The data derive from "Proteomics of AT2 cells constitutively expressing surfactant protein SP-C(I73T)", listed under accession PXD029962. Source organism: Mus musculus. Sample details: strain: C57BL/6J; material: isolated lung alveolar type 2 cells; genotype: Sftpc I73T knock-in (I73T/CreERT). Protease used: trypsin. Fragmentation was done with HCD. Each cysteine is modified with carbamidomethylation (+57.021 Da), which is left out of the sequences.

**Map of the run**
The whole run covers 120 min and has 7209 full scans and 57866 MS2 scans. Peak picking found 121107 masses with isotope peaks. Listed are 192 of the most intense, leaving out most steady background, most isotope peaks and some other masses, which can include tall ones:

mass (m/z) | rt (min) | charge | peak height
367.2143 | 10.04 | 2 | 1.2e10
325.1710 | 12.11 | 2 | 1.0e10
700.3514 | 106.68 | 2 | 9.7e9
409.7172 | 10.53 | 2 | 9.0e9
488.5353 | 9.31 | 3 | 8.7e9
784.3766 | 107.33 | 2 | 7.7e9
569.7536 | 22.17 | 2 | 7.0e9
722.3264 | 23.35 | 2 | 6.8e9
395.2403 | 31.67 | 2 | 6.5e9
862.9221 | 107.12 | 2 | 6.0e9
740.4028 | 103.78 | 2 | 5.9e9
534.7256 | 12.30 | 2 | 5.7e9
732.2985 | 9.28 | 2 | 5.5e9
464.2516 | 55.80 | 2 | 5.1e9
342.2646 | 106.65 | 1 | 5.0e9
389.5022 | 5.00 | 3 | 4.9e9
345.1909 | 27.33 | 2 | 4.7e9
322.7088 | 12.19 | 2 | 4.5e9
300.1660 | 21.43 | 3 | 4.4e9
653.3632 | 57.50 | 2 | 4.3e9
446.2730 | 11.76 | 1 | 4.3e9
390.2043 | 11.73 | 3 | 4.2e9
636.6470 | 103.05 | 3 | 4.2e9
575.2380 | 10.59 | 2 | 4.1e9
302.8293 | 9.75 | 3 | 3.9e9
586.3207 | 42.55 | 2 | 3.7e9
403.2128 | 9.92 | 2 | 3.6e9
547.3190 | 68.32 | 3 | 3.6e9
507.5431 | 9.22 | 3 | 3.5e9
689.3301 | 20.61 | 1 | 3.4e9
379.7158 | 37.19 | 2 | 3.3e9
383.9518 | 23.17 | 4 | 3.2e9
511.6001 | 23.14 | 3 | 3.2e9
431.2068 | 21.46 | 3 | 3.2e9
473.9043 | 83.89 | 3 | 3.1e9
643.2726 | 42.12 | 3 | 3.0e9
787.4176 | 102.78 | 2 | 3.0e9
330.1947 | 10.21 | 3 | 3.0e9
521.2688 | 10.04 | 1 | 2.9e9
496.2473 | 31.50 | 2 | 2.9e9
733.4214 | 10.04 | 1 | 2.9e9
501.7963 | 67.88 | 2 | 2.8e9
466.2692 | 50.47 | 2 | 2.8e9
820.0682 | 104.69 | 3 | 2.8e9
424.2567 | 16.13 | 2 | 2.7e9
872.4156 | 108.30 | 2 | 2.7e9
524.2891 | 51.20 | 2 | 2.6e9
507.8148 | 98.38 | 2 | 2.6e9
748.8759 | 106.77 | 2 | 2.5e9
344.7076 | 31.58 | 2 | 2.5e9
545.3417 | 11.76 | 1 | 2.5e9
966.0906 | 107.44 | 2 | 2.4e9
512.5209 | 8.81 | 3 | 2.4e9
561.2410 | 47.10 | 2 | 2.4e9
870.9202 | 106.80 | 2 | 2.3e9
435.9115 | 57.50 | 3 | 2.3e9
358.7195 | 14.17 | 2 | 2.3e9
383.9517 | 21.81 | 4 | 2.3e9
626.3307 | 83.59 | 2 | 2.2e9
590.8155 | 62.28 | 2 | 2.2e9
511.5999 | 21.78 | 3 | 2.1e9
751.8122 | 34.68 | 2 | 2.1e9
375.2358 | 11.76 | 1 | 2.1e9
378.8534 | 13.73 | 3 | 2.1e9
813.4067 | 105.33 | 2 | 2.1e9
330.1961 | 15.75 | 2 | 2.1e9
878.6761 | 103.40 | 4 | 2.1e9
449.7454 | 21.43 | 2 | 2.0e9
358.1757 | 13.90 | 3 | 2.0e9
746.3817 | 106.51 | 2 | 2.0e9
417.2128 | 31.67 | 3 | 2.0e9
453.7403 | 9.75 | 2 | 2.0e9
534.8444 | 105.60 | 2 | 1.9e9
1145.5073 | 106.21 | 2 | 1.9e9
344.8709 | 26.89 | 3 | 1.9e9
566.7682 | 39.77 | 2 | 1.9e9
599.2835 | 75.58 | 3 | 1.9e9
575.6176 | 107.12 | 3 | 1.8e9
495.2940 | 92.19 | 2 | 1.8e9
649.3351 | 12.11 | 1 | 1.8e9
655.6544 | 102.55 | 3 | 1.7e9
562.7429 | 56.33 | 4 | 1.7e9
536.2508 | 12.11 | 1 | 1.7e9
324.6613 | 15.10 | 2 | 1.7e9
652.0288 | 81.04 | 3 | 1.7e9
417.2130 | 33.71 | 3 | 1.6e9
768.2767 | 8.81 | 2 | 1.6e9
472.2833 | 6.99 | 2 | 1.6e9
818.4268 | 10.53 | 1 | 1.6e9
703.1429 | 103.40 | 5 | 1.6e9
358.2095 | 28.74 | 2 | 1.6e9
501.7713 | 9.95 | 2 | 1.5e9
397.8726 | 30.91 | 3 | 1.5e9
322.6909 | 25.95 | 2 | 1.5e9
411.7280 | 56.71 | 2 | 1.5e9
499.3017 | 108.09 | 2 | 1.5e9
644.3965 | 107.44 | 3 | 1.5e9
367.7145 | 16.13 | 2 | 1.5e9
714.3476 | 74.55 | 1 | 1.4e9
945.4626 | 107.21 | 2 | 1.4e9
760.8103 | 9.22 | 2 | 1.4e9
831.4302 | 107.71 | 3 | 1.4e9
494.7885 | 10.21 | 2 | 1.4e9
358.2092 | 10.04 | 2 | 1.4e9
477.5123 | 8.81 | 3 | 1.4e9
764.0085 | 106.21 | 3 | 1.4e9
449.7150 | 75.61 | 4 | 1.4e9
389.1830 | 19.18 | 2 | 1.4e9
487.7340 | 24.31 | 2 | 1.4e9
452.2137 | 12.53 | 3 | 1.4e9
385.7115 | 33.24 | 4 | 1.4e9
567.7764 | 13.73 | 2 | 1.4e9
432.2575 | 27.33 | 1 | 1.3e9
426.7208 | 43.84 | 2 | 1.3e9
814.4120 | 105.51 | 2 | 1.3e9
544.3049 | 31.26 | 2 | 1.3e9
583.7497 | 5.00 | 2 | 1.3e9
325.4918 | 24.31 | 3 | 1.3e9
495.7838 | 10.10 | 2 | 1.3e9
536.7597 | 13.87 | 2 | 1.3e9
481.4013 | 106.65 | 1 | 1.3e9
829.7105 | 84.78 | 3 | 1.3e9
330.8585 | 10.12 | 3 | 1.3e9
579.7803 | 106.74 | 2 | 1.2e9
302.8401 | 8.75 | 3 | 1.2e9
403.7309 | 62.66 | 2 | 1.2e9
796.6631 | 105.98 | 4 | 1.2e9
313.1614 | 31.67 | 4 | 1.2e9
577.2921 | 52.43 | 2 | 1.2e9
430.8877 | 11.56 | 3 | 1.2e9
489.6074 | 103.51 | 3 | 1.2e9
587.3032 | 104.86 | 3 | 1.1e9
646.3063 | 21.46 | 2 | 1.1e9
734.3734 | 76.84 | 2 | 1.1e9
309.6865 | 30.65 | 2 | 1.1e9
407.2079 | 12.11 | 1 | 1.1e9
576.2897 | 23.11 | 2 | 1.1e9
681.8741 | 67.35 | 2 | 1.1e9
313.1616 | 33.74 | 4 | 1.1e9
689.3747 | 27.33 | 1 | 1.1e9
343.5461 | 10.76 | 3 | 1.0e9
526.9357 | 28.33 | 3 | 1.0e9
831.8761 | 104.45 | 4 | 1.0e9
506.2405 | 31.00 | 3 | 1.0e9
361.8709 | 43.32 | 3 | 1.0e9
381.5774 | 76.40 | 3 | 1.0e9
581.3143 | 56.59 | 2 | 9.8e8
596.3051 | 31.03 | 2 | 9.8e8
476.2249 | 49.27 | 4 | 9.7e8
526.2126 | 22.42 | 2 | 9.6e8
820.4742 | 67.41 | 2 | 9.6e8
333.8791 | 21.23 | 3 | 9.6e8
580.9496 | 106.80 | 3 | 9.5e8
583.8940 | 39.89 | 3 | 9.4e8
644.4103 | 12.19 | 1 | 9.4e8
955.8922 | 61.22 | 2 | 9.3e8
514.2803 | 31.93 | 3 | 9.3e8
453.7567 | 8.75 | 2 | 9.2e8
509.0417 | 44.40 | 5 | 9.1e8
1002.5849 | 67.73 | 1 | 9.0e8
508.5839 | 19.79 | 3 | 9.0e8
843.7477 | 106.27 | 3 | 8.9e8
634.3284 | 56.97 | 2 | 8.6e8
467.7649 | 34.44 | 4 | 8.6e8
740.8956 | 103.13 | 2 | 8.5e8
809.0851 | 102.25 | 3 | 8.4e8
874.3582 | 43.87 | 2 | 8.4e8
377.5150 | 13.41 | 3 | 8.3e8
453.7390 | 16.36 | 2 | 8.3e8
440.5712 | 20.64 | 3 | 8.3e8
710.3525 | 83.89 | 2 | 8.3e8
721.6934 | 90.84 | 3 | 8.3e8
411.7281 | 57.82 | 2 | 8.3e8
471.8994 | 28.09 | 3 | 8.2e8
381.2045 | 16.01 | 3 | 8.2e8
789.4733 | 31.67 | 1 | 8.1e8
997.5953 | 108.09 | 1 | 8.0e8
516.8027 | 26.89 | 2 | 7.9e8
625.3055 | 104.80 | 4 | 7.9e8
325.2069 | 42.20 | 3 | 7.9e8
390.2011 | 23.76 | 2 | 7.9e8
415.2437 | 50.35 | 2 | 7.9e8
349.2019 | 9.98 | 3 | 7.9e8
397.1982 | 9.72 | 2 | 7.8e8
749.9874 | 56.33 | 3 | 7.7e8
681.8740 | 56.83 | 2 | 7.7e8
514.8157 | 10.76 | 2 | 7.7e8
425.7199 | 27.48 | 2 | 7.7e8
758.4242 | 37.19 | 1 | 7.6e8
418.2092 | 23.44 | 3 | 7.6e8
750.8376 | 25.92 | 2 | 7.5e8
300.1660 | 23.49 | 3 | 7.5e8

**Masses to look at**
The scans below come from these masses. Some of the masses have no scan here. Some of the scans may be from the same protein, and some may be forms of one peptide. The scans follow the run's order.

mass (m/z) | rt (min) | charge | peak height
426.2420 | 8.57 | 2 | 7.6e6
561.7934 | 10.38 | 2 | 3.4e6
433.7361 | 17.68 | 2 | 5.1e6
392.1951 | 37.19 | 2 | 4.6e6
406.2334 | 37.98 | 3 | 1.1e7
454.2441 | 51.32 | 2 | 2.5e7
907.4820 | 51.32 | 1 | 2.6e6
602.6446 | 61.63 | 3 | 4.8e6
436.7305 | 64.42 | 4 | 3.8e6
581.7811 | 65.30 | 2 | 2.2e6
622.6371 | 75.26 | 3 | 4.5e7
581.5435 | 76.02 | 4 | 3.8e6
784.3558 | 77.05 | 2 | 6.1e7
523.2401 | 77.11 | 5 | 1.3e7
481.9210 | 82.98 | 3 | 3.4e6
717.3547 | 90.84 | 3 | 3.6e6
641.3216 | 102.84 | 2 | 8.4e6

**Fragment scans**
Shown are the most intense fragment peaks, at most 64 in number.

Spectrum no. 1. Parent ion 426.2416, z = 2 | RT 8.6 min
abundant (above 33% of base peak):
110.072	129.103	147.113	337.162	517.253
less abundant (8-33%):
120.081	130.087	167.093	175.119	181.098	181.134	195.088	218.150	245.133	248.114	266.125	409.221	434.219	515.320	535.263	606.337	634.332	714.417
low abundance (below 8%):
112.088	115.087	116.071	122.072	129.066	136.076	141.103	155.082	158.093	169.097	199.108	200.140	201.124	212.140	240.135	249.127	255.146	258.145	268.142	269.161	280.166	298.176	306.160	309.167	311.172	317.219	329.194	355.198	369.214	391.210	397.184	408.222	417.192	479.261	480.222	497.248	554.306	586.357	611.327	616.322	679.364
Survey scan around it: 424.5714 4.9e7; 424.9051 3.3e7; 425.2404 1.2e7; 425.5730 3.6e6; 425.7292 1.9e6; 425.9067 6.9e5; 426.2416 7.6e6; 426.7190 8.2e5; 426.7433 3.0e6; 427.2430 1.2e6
Assigned peaks:
H immonium	110.072
int GA	129.066
y1-H2O+	129.103
y1-NH3+	130.087
int AP-CO	141.103
y1+	147.113
a2+	167.093
int AP	169.097
int PT-H2O	181.098
b2+	195.088
int PT	199.108
y2-H2O+	200.140
y2-NH3+	201.124
y2+	218.150
int AAP	240.135
b3-H2O+	248.114
b3+	266.125
int PTV-H2O	280.166
int PTV	298.176
a4+	309.167
y3+	317.219
b4+	337.162
int APTV	369.214
b5+	434.219
y5+	515.320
b6-H2O+	517.253
b6+	535.263
y6+	586.357
a7+	606.337
b7-H2O+	616.322
b7+	634.332
y8+	714.417
Best match: HGAAPTVAK
Certainty: confident
Source protein: Aldehyde dehydrogenase family 16 member A1 (Aldh16a1, Q571I9)

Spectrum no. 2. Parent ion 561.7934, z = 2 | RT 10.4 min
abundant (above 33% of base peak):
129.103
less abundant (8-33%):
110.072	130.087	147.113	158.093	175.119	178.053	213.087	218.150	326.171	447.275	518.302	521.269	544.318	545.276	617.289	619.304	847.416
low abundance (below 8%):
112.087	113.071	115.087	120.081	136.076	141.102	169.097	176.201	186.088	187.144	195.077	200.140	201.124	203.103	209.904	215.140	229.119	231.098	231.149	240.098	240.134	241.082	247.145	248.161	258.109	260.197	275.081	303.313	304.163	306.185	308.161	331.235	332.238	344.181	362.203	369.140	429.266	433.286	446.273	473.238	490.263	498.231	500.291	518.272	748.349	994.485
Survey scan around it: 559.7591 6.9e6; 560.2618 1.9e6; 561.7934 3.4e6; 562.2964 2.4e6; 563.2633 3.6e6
Assigned peaks:
F immonium	120.081
y1-H2O+	129.103
y1-NH3+	130.087
y1+	147.113
y2+	248.161
b5-H2O++	308.161
y3+	362.203
y4-NH3+	473.238
y4+	490.263
y5+	619.304
y6+	748.349
y7+	847.416
y8+	994.485
Best match: KFVEEQNTK
Certainty: confident
Source protein: Synapse-associated protein 1 (Syap1, Q9D5V6)

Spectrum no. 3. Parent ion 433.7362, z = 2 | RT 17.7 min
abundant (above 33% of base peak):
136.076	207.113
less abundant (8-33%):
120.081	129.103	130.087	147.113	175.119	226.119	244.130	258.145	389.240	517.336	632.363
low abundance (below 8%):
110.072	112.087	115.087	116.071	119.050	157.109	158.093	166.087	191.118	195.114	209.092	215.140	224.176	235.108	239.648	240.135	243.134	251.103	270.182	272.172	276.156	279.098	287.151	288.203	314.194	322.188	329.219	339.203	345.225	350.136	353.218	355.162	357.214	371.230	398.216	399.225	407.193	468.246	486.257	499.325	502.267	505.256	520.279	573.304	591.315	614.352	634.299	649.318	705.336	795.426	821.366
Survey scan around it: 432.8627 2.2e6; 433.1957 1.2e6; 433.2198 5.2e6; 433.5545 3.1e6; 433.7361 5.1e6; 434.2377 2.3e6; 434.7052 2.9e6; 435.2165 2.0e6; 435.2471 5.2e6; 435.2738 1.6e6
Assigned peaks:
y1-H2O+	129.103
y1-NH3+	130.087
Y immonium	136.076
y1+	147.113
a2+	207.113
b2+	235.108
int YD-CO	251.103
y2-H2O+	258.145
y2+	276.156
int YD	279.098
b3+	350.136
int IKE-H2O	353.218
int DIK	357.214
int IKE	371.230
y6++	398.216
int DIKE	486.257
y4-H2O+	499.325
y4+	517.336
int YDIK	520.279
b5-H2O+	573.304
b5+	591.315
y5-H2O+	614.352
y5+	632.363
y6+	795.426
Best match: AYDIKEK
Certainty: fairly confident
Close rivals: AYDKIEK [doubtful]
Two adjacent residues could be the other way round.
Source protein: D-aspartate oxidase (Ddo, Q922Z0)
Another precursor seems to contribute: YAECGLR/2 at m/z 434.71, with y1+ 175.119, y2+ 288.203, y3+ 345.225, y4+ 505.256, y5+ 634.299, y6+ 705.336

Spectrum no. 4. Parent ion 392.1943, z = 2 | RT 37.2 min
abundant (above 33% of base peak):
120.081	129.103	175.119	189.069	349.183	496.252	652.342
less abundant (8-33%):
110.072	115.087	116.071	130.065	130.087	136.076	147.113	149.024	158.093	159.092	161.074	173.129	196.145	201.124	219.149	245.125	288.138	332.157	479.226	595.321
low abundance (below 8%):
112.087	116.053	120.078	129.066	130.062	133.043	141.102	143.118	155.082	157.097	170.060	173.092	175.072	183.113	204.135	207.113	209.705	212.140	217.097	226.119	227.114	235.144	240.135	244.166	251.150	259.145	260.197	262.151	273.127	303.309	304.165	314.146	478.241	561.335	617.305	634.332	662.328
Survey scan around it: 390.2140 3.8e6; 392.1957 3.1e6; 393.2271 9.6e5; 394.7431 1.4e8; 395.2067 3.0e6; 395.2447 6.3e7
Assigned peaks:
R-NH3 immonium	112.087
F immonium	120.081
int GV-CO	129.103
int GV	157.097
y1-NH3+	158.093
a2+	161.074
int SS	175.072
y1+	175.119
b2+	189.069
y2-NH3+	245.125
y2+	262.151
b3+	288.138
int GVF	304.165
y3-NH3+	332.157
y3+	349.183
y4-H2O+	478.241
y4-NH3+	479.226
y4+	496.252
y5+	595.321
y6-H2O+	634.332
y6+	652.342
Best match: MGVFSSR
Certainty: confident
Source protein: Dolichyl-phosphate beta-glucosyltransferase (Alg5, Q9DB25)

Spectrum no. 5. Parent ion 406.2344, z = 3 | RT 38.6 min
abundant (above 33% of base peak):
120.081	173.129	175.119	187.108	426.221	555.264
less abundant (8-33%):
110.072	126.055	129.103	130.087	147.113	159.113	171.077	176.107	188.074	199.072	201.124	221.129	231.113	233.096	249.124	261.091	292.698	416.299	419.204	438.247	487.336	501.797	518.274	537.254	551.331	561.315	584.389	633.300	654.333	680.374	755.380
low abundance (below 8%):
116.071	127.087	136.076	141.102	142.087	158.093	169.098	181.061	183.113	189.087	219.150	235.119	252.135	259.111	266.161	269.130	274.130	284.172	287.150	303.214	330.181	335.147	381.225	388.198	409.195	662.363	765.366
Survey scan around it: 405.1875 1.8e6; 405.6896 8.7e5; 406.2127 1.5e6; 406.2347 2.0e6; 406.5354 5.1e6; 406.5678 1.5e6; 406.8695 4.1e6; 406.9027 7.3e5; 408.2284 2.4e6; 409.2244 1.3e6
Assigned peaks:
F immonium	120.081
y1-NH3+	158.093
y1+	175.119
a2+	187.108
y5++	292.698
y2+	303.214
y3+	416.299
int FRD	419.204
y4+	487.336
y8++	501.797
b4+	518.274
y9++	551.331
y5+	584.389
b5+	633.300
Best match: DVFRDPALKR
Certainty: confident
Source protein: Large ribosomal subunit protein eL27 (Rpl27, P61358)

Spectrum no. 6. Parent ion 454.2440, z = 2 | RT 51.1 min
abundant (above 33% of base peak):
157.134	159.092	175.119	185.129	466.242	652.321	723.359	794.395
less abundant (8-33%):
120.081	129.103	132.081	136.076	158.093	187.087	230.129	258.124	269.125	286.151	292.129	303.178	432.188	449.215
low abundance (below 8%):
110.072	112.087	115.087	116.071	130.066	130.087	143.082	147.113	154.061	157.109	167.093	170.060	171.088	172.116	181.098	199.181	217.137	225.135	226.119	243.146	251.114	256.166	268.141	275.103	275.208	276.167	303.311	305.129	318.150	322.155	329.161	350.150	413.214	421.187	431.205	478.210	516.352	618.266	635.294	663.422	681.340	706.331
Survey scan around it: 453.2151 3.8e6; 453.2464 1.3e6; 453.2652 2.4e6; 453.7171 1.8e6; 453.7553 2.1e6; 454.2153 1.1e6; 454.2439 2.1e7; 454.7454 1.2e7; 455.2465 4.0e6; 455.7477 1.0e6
Assigned peaks:
R-NH3 immonium	112.087
int AA-CO	115.087
Y immonium	136.076
int AA	143.082
y1-H2O+	157.109
a2+	157.134
y1-NH3+	158.093
W immonium	159.092
y1+	175.119
b2+	185.129
int AW-CO	230.129
b3+	256.166
int AW	258.124
y2-NH3+	286.151
int YQ	292.129
y2+	303.178
y4-NH3++	318.150
int WY-CO	322.155
int AAW	329.161
int WY	350.150
int AWY	421.187
y3-NH3+	449.215
y3+	466.242
int WYQ	478.210
y4-NH3+	635.294
y4+	652.321
y5-NH3+	706.331
y5+	723.359
y6+	794.395
Best match: LAAWYQR
Certainty: confident
Source protein: Glutathione S-transferase theta-1 (Gstt1, Q64471)

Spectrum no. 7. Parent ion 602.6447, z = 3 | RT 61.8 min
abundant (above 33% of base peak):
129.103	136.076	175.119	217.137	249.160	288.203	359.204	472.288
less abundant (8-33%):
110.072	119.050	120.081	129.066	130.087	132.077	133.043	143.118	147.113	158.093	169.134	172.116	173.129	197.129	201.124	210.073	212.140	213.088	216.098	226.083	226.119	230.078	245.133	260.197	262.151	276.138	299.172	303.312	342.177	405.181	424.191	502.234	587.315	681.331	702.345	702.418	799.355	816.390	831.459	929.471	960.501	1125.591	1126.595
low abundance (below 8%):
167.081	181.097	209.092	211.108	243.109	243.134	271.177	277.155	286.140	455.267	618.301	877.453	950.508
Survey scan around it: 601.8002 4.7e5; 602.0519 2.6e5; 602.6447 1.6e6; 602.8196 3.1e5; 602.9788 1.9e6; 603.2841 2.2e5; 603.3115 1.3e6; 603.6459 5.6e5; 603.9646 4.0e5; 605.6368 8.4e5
Assigned peaks:
Y immonium	136.076
y1-NH3+	158.093
y1+	175.119
a2+	249.160
y2+	262.151
b2+	277.155
y3-NH3+	342.177
y3+	359.204
int M[Oxidation]KE	405.181
b3+	424.191
y4+	472.288
int M[Oxidation]KEP	502.234
y5+	587.315
b5+	681.331
y6+	702.345
y7-NH3+	799.355
y7+	816.390
b7+	877.453
y8+	929.471
y10+	1125.591
y10+ 13C	1126.595
Best match: YLM[Oxidation]KEPVLNDDLPSR
Certainty: confident
Source protein: Dimethylaniline monooxygenase [N-oxide-forming] 2 (Fmo2, Q8K2I3)

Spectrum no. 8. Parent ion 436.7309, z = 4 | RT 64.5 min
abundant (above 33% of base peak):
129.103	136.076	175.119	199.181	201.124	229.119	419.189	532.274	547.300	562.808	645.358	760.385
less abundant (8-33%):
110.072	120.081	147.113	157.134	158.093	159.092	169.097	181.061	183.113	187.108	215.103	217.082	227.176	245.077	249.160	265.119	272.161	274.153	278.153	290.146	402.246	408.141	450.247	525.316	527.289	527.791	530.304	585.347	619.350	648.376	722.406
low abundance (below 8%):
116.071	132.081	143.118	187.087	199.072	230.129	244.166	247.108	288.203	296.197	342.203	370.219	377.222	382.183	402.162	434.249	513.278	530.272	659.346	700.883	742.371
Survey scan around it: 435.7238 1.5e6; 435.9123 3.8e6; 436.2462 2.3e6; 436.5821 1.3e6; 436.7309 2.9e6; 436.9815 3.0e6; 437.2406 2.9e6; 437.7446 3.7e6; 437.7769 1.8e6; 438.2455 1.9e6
Assigned peaks:
H immonium	110.072
Y immonium	136.076
y1-NH3+	158.093
W immonium	159.092
y1+	175.119
a2+	187.108
b2+	215.103
int TGL	272.161
y6++	370.219
int DEY	408.141
y7++	434.249
y8++	527.289
y8++ 13C	527.791
y9++	562.808
y5-NH3+	585.347
y10++	619.350
y11++	700.883
y6-NH3+	722.406
Best match: VDEYLAWQHTGLRR
Certainty: confident
Source protein: Glutathione S-transferase theta-1 (Gstt1, Q64471)

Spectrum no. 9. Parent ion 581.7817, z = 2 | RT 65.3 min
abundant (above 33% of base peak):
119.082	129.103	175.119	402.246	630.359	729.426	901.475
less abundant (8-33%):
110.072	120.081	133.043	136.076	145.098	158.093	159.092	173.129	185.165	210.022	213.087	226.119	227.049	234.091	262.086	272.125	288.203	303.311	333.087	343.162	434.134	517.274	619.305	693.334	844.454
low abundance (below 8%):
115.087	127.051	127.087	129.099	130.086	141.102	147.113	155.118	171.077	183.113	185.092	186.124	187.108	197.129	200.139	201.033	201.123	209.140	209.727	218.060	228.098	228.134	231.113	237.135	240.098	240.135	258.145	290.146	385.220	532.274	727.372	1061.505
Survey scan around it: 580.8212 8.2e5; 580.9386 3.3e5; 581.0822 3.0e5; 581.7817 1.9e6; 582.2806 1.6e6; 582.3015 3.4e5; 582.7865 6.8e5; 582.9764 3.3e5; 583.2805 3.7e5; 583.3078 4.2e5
Assigned peaks:
C(cam) immonium	133.043
y1-NH3+	158.093
y1+	175.119
int NL-CO	200.139
int CG	218.060
int NL	228.134
a2+	234.091
b2+	262.086
int GDV	272.125
y2+	288.203
int CGD	333.087
int LDN	343.162
y3-NH3+	385.220
y3+	402.246
b4+	434.134
y4+	517.274
y5+	630.359
y6+	729.426
y7+	844.454
y8+	901.475
y9+	1061.505
Best match: TCGDVLDNLR
Certainty: confident
Source protein: Spermine synthase (Sms, P97355)

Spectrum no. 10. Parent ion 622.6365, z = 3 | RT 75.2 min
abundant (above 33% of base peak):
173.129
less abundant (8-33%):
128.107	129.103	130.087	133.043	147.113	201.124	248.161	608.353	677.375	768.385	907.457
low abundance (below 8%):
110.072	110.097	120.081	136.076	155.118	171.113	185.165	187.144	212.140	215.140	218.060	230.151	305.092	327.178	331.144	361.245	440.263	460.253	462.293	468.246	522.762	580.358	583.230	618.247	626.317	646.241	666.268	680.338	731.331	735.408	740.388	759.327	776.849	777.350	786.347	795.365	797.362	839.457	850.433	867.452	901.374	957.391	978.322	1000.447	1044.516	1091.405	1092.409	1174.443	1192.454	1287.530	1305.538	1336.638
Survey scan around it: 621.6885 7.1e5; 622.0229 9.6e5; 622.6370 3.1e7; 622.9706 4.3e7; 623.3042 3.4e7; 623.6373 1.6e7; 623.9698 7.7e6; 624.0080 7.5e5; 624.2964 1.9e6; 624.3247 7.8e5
Assigned peaks:
H immonium	110.072
F immonium	120.081
y1-H2O+	129.103
y1-NH3+	130.087
C(cam) immonium	133.043
y1+	147.113
int IG	171.113
a2+	173.129
int LT-CO	187.144
b2+	201.124
int LT	215.140
int GC	218.060
y2-H2O+	230.151
y2+	248.161
int GCS	305.092
int IGC	331.144
y3+	361.245
y4+	462.293
y9++	522.762
y6+	735.408
y14++	776.849
y14++ 13C	777.350
y7+	850.433
y8+	907.457
y9+	1044.516
Best match: TVIGCSGFHGDCLTLTK
Certainty: confident
Source protein: Proteasome subunit beta type-1 (Psmb1, O09061)

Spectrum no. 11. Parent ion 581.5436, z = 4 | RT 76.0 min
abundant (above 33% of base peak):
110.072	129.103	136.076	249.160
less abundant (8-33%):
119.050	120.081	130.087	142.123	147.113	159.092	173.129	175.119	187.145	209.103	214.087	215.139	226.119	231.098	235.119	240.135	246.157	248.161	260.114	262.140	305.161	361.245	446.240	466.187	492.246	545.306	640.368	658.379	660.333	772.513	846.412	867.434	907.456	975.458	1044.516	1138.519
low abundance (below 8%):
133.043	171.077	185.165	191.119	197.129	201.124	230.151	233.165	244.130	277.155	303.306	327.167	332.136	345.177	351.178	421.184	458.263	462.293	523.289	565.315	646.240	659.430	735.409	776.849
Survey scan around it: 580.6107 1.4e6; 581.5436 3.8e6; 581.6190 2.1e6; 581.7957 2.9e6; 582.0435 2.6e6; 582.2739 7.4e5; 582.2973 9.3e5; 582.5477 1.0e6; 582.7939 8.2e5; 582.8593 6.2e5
Relative to scan 10, the neutral mass is about 457.26 Da heavier. Recurring here: scan 10's y1+, y2+, y3+, y4+, y6+, y8+, y9+ and y14++. Moved by the same mass: that scan's b2+ to 658.379 (b6+ here).
Assigned peaks:
H immonium	110.072
F immonium	120.081
y1-H2O+	129.103
y1-NH3+	130.087
C(cam) immonium	133.043
y1+	147.113
a2+	187.145
b2-H2O+	197.129
b2+	215.139
y2-H2O+	230.151
y2+	248.161
int TDK-H2O	327.167
int TDK	345.177
y3+	361.245
b4+	458.263
y4+	462.293
b6-H2O+	640.368
b6+	658.379
y6+	735.409
y14++	776.849
y8+	907.456
y9+	1044.516
Best match: LTDKTVIGCSGFHGDCLTLTK
Certainty: confident
Source protein: Proteasome subunit beta type-1 (Psmb1, O09061)

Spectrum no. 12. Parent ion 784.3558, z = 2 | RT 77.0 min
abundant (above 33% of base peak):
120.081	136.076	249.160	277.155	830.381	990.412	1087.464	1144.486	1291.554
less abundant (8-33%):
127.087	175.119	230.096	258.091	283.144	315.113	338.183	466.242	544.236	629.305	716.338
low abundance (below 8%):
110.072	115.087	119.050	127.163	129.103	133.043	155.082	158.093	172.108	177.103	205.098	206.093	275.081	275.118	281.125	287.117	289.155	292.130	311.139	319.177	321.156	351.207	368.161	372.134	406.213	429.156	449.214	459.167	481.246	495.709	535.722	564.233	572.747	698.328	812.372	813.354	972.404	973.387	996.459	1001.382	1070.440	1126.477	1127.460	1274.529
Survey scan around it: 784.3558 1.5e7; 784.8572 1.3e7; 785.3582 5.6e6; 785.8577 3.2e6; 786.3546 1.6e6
Assigned peaks:
F immonium	120.081
int GP-CO	127.087
C(cam) immonium	133.043
Y immonium	136.076
int GP	155.082
y1-NH3+	158.093
y1+	175.119
int FG-CO	177.103
int FG	205.098
int PC-CO	230.096
a2+	249.160
int PC	258.091
int CN	275.081
b2+	277.155
int YF-CO	283.144
int YQ	292.130
int YF	311.139
int GPC	315.113
y2-NH3+	321.156
y2+	338.183
int YFG	368.161
int PCN	372.134
b3-H2O+	406.213
int GPCN	429.156
y3-NH3+	449.214
int PCNS	459.167
y3+	466.242
b4+	481.246
y7++	495.709
y8-NH3++	535.722
y8++	544.236
y9-NH3++	564.233
y9++	572.747
y4+	629.305
y5-H2O+	698.328
y5+	716.338
y6-H2O+	812.372
y6-NH3+	813.354
y6+	830.381
y7-H2O+	972.404
y7-NH3+	973.387
y7+	990.412
y8-NH3+	1070.440
y8+	1087.464
y9-H2O+	1126.477
y9-NH3+	1127.460
y9+	1144.486
y10-NH3+	1274.529
y10+	1291.554
Best match: LYFGPCNSYQYR
Certainty: confident
Source protein: Dimethylaniline monooxygenase [N-oxide-forming] 2 (Fmo2, Q8K2I3)

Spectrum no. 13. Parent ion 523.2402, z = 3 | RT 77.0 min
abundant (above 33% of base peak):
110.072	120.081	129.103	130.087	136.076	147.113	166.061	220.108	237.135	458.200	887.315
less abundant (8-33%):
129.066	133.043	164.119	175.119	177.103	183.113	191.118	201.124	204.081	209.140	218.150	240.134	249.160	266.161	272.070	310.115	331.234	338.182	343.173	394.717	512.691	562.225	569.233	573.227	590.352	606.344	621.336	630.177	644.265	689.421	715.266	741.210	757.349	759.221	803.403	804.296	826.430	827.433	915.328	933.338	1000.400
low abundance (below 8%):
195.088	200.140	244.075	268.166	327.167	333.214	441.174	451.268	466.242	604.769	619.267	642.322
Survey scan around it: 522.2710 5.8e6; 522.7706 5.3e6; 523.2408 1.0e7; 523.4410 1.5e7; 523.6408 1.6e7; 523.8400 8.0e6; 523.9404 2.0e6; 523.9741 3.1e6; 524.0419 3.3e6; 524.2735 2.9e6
Same neutral mass as scan 12, in a different charge state and at about the same time. Recurring here: scan 12's y1+, y2+ and y3+.
Assigned peaks:
F immonium	120.081
C(cam) immonium	133.043
Y immonium	136.076
y1+	175.119
a2+	249.160
y2+	338.182
y3+	466.242
Best match: LYFGPCNSYQYR
Certainty: fairly confident
Source protein: Dimethylaniline monooxygenase [N-oxide-forming] 2 (Fmo2, Q8K2I3)

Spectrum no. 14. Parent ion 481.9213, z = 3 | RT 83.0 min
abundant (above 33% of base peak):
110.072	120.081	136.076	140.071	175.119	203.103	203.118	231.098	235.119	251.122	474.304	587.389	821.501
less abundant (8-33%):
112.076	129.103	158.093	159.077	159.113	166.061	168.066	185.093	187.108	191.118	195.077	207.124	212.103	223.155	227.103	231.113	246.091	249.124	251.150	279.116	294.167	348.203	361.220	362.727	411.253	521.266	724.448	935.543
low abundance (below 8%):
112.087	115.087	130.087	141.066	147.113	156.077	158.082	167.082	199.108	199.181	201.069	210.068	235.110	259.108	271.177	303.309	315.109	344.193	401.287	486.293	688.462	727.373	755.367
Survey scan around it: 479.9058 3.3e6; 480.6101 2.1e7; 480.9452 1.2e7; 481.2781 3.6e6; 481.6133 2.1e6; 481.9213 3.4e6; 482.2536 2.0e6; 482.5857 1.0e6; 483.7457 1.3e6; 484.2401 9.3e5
Assigned peaks:
H immonium	110.072
R-NH3 immonium	112.087
F immonium	120.081
y1-NH3+	158.093
int SV-CO	159.113
y1+	175.119
int SV	187.108
a2+	203.103
int PH-CO	207.124
int NP	212.103
int HL-CO	223.155
b2+	231.098
int PH	235.119
int MN	246.091
int FM-CO	251.122
int HL	251.150
int FM	279.116
y3-NH3+	344.193
int PHL	348.203
y3+	361.220
y6++	362.727
y7++	411.253
y4+	474.304
y5+	587.389
y6+	724.448
y7+	821.501
y8+	935.543
Best match: TEFMNPHLISVR
Certainty: confident
Source protein: Intraflagellar transport protein 172 homolog (Ift172, Q6VH22)

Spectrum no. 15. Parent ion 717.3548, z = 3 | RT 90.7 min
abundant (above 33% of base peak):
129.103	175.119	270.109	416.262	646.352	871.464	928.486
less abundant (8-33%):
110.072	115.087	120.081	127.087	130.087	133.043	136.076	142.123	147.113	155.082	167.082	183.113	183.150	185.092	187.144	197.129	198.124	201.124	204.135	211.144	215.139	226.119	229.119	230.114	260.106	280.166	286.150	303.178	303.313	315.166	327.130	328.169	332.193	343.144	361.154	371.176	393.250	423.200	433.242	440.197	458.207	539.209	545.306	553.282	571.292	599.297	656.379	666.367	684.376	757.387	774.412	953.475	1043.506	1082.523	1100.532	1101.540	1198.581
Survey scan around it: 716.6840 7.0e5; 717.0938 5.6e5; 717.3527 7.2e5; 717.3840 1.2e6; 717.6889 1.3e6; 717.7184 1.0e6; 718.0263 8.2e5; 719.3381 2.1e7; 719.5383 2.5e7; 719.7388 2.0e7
Assigned peaks:
int PG-CO	127.087
C(cam) immonium	133.043
int PG	155.082
y1+	175.119
int SL-H2O	183.113
a2+	183.150
int PQ-CO	198.124
int SL	201.124
b2+	211.144
int PQ	226.119
int QT	230.114
int PGD	270.109
y2-NH3+	286.150
y2+	303.178
y5-NH3++	315.166
int GDPG	327.130
int LCS-H2O	343.144
int LCS	361.154
int PLC	371.176
y3+	416.262
int PLCS	458.207
int PGDPGD	539.209
y4+	545.306
b5-H2O+	553.282
b5+	571.292
y11++	599.297
y5+	646.352
a6+	656.379
b6-H2O+	666.367
b6+	684.376
y6-NH3+	757.387
y6+	774.412
y7+	871.464
y8+	928.486
b9+	953.475
y9+	1043.506
y10-H2O+	1082.523
y10+	1100.532
y10+ 13C	1101.540
Best match: LPLCSLPGDPGDGPQTELQR
Certainty: fairly confident
Source protein: Ataxin-7-like protein 3B (Atxn7l3b, Q3UD01)

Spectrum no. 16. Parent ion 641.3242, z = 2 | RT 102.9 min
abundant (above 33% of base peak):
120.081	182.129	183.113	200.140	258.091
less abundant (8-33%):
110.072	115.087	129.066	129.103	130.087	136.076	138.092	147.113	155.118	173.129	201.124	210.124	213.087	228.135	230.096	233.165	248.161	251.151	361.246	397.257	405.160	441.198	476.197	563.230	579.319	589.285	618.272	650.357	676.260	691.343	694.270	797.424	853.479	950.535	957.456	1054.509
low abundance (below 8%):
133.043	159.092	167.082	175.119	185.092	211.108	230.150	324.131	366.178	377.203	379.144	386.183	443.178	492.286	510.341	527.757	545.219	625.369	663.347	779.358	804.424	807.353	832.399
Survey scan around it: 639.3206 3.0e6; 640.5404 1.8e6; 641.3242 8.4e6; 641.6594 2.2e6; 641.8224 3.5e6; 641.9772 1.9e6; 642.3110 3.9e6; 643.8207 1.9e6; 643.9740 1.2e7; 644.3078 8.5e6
Assigned peaks:
F immonium	120.081
y1-H2O+	129.103
y1-NH3+	130.087
C(cam) immonium	133.043
y1+	147.113
a2+	200.140
b2-H2O+	210.124
b2-NH3+	211.108
b2+	228.135
y2-H2O+	230.150
y2+	248.161
y3+	361.246
int CFA	379.144
int PCF	405.160
int PCFA	476.197
y4+	492.286
y9++	527.757
int PCFAS	563.230
y5+	579.319
y6+	650.357
int PCFASM	694.270
y7+	797.424
y8+	957.456
y9+	1054.509
Best match: QVPCFASMLTK
Certainty: confident
Source protein: Caspase-6 (Casp6, O08738)

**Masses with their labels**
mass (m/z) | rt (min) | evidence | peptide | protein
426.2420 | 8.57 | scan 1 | HGAAPTVAK | Aldh16a1
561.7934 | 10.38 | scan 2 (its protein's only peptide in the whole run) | KFVEEQNTK | Syap1 (rests on one peptide)
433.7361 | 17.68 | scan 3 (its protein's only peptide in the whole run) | AYDIKEK | Ddo (rests on one peptide)
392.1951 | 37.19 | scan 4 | MGVFSSR | Alg5
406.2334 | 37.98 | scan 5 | DVFRDPALKR | Rpl27
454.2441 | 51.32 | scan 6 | LAAWYQR | Gstt1
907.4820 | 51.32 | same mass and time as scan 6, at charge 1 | LAAWYQR | Gstt1
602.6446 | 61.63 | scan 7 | YLM[Oxidation]KEPVLNDDLPSR | Fmo2
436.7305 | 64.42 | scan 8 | VDEYLAWQHTGLRR | Gstt1
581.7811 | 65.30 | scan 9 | TCGDVLDNLR | Sms
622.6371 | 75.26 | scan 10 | TVIGCSGFHGDCLTLTK | Psmb1
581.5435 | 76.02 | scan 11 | LTDKTVIGCSGFHGDCLTLTK | Psmb1
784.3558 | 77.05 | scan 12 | LYFGPCNSYQYR | Fmo2
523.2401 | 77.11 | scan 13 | LYFGPCNSYQYR | Fmo2
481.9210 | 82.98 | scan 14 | TEFMNPHLISVR | Ift172
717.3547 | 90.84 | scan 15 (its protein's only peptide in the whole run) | LPLCSLPGDPGDGPQTELQR | Atxn7l3b (rests on one peptide)
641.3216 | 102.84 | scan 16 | QVPCFASMLTK | Casp6

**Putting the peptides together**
- Scans 6 and 8: 2 peptides of Glutathione S-transferase theta-1 (Gstt1, Q64471). These scans cover residues 95-108 and 191-197 of its 240 residues.
- Scans 7, 12 and 13: 2 peptides of Dimethylaniline monooxygenase [N-oxide-forming] 2 (Fmo2, Q8K2I3). These scans cover residues 277-291 and 463-474 of its 535 residues.
- Scans 10 and 11: 2 peptides of Proteasome subunit beta type-1 (Psmb1, O09061). These scans cover residues 73-93 of its 240 residues.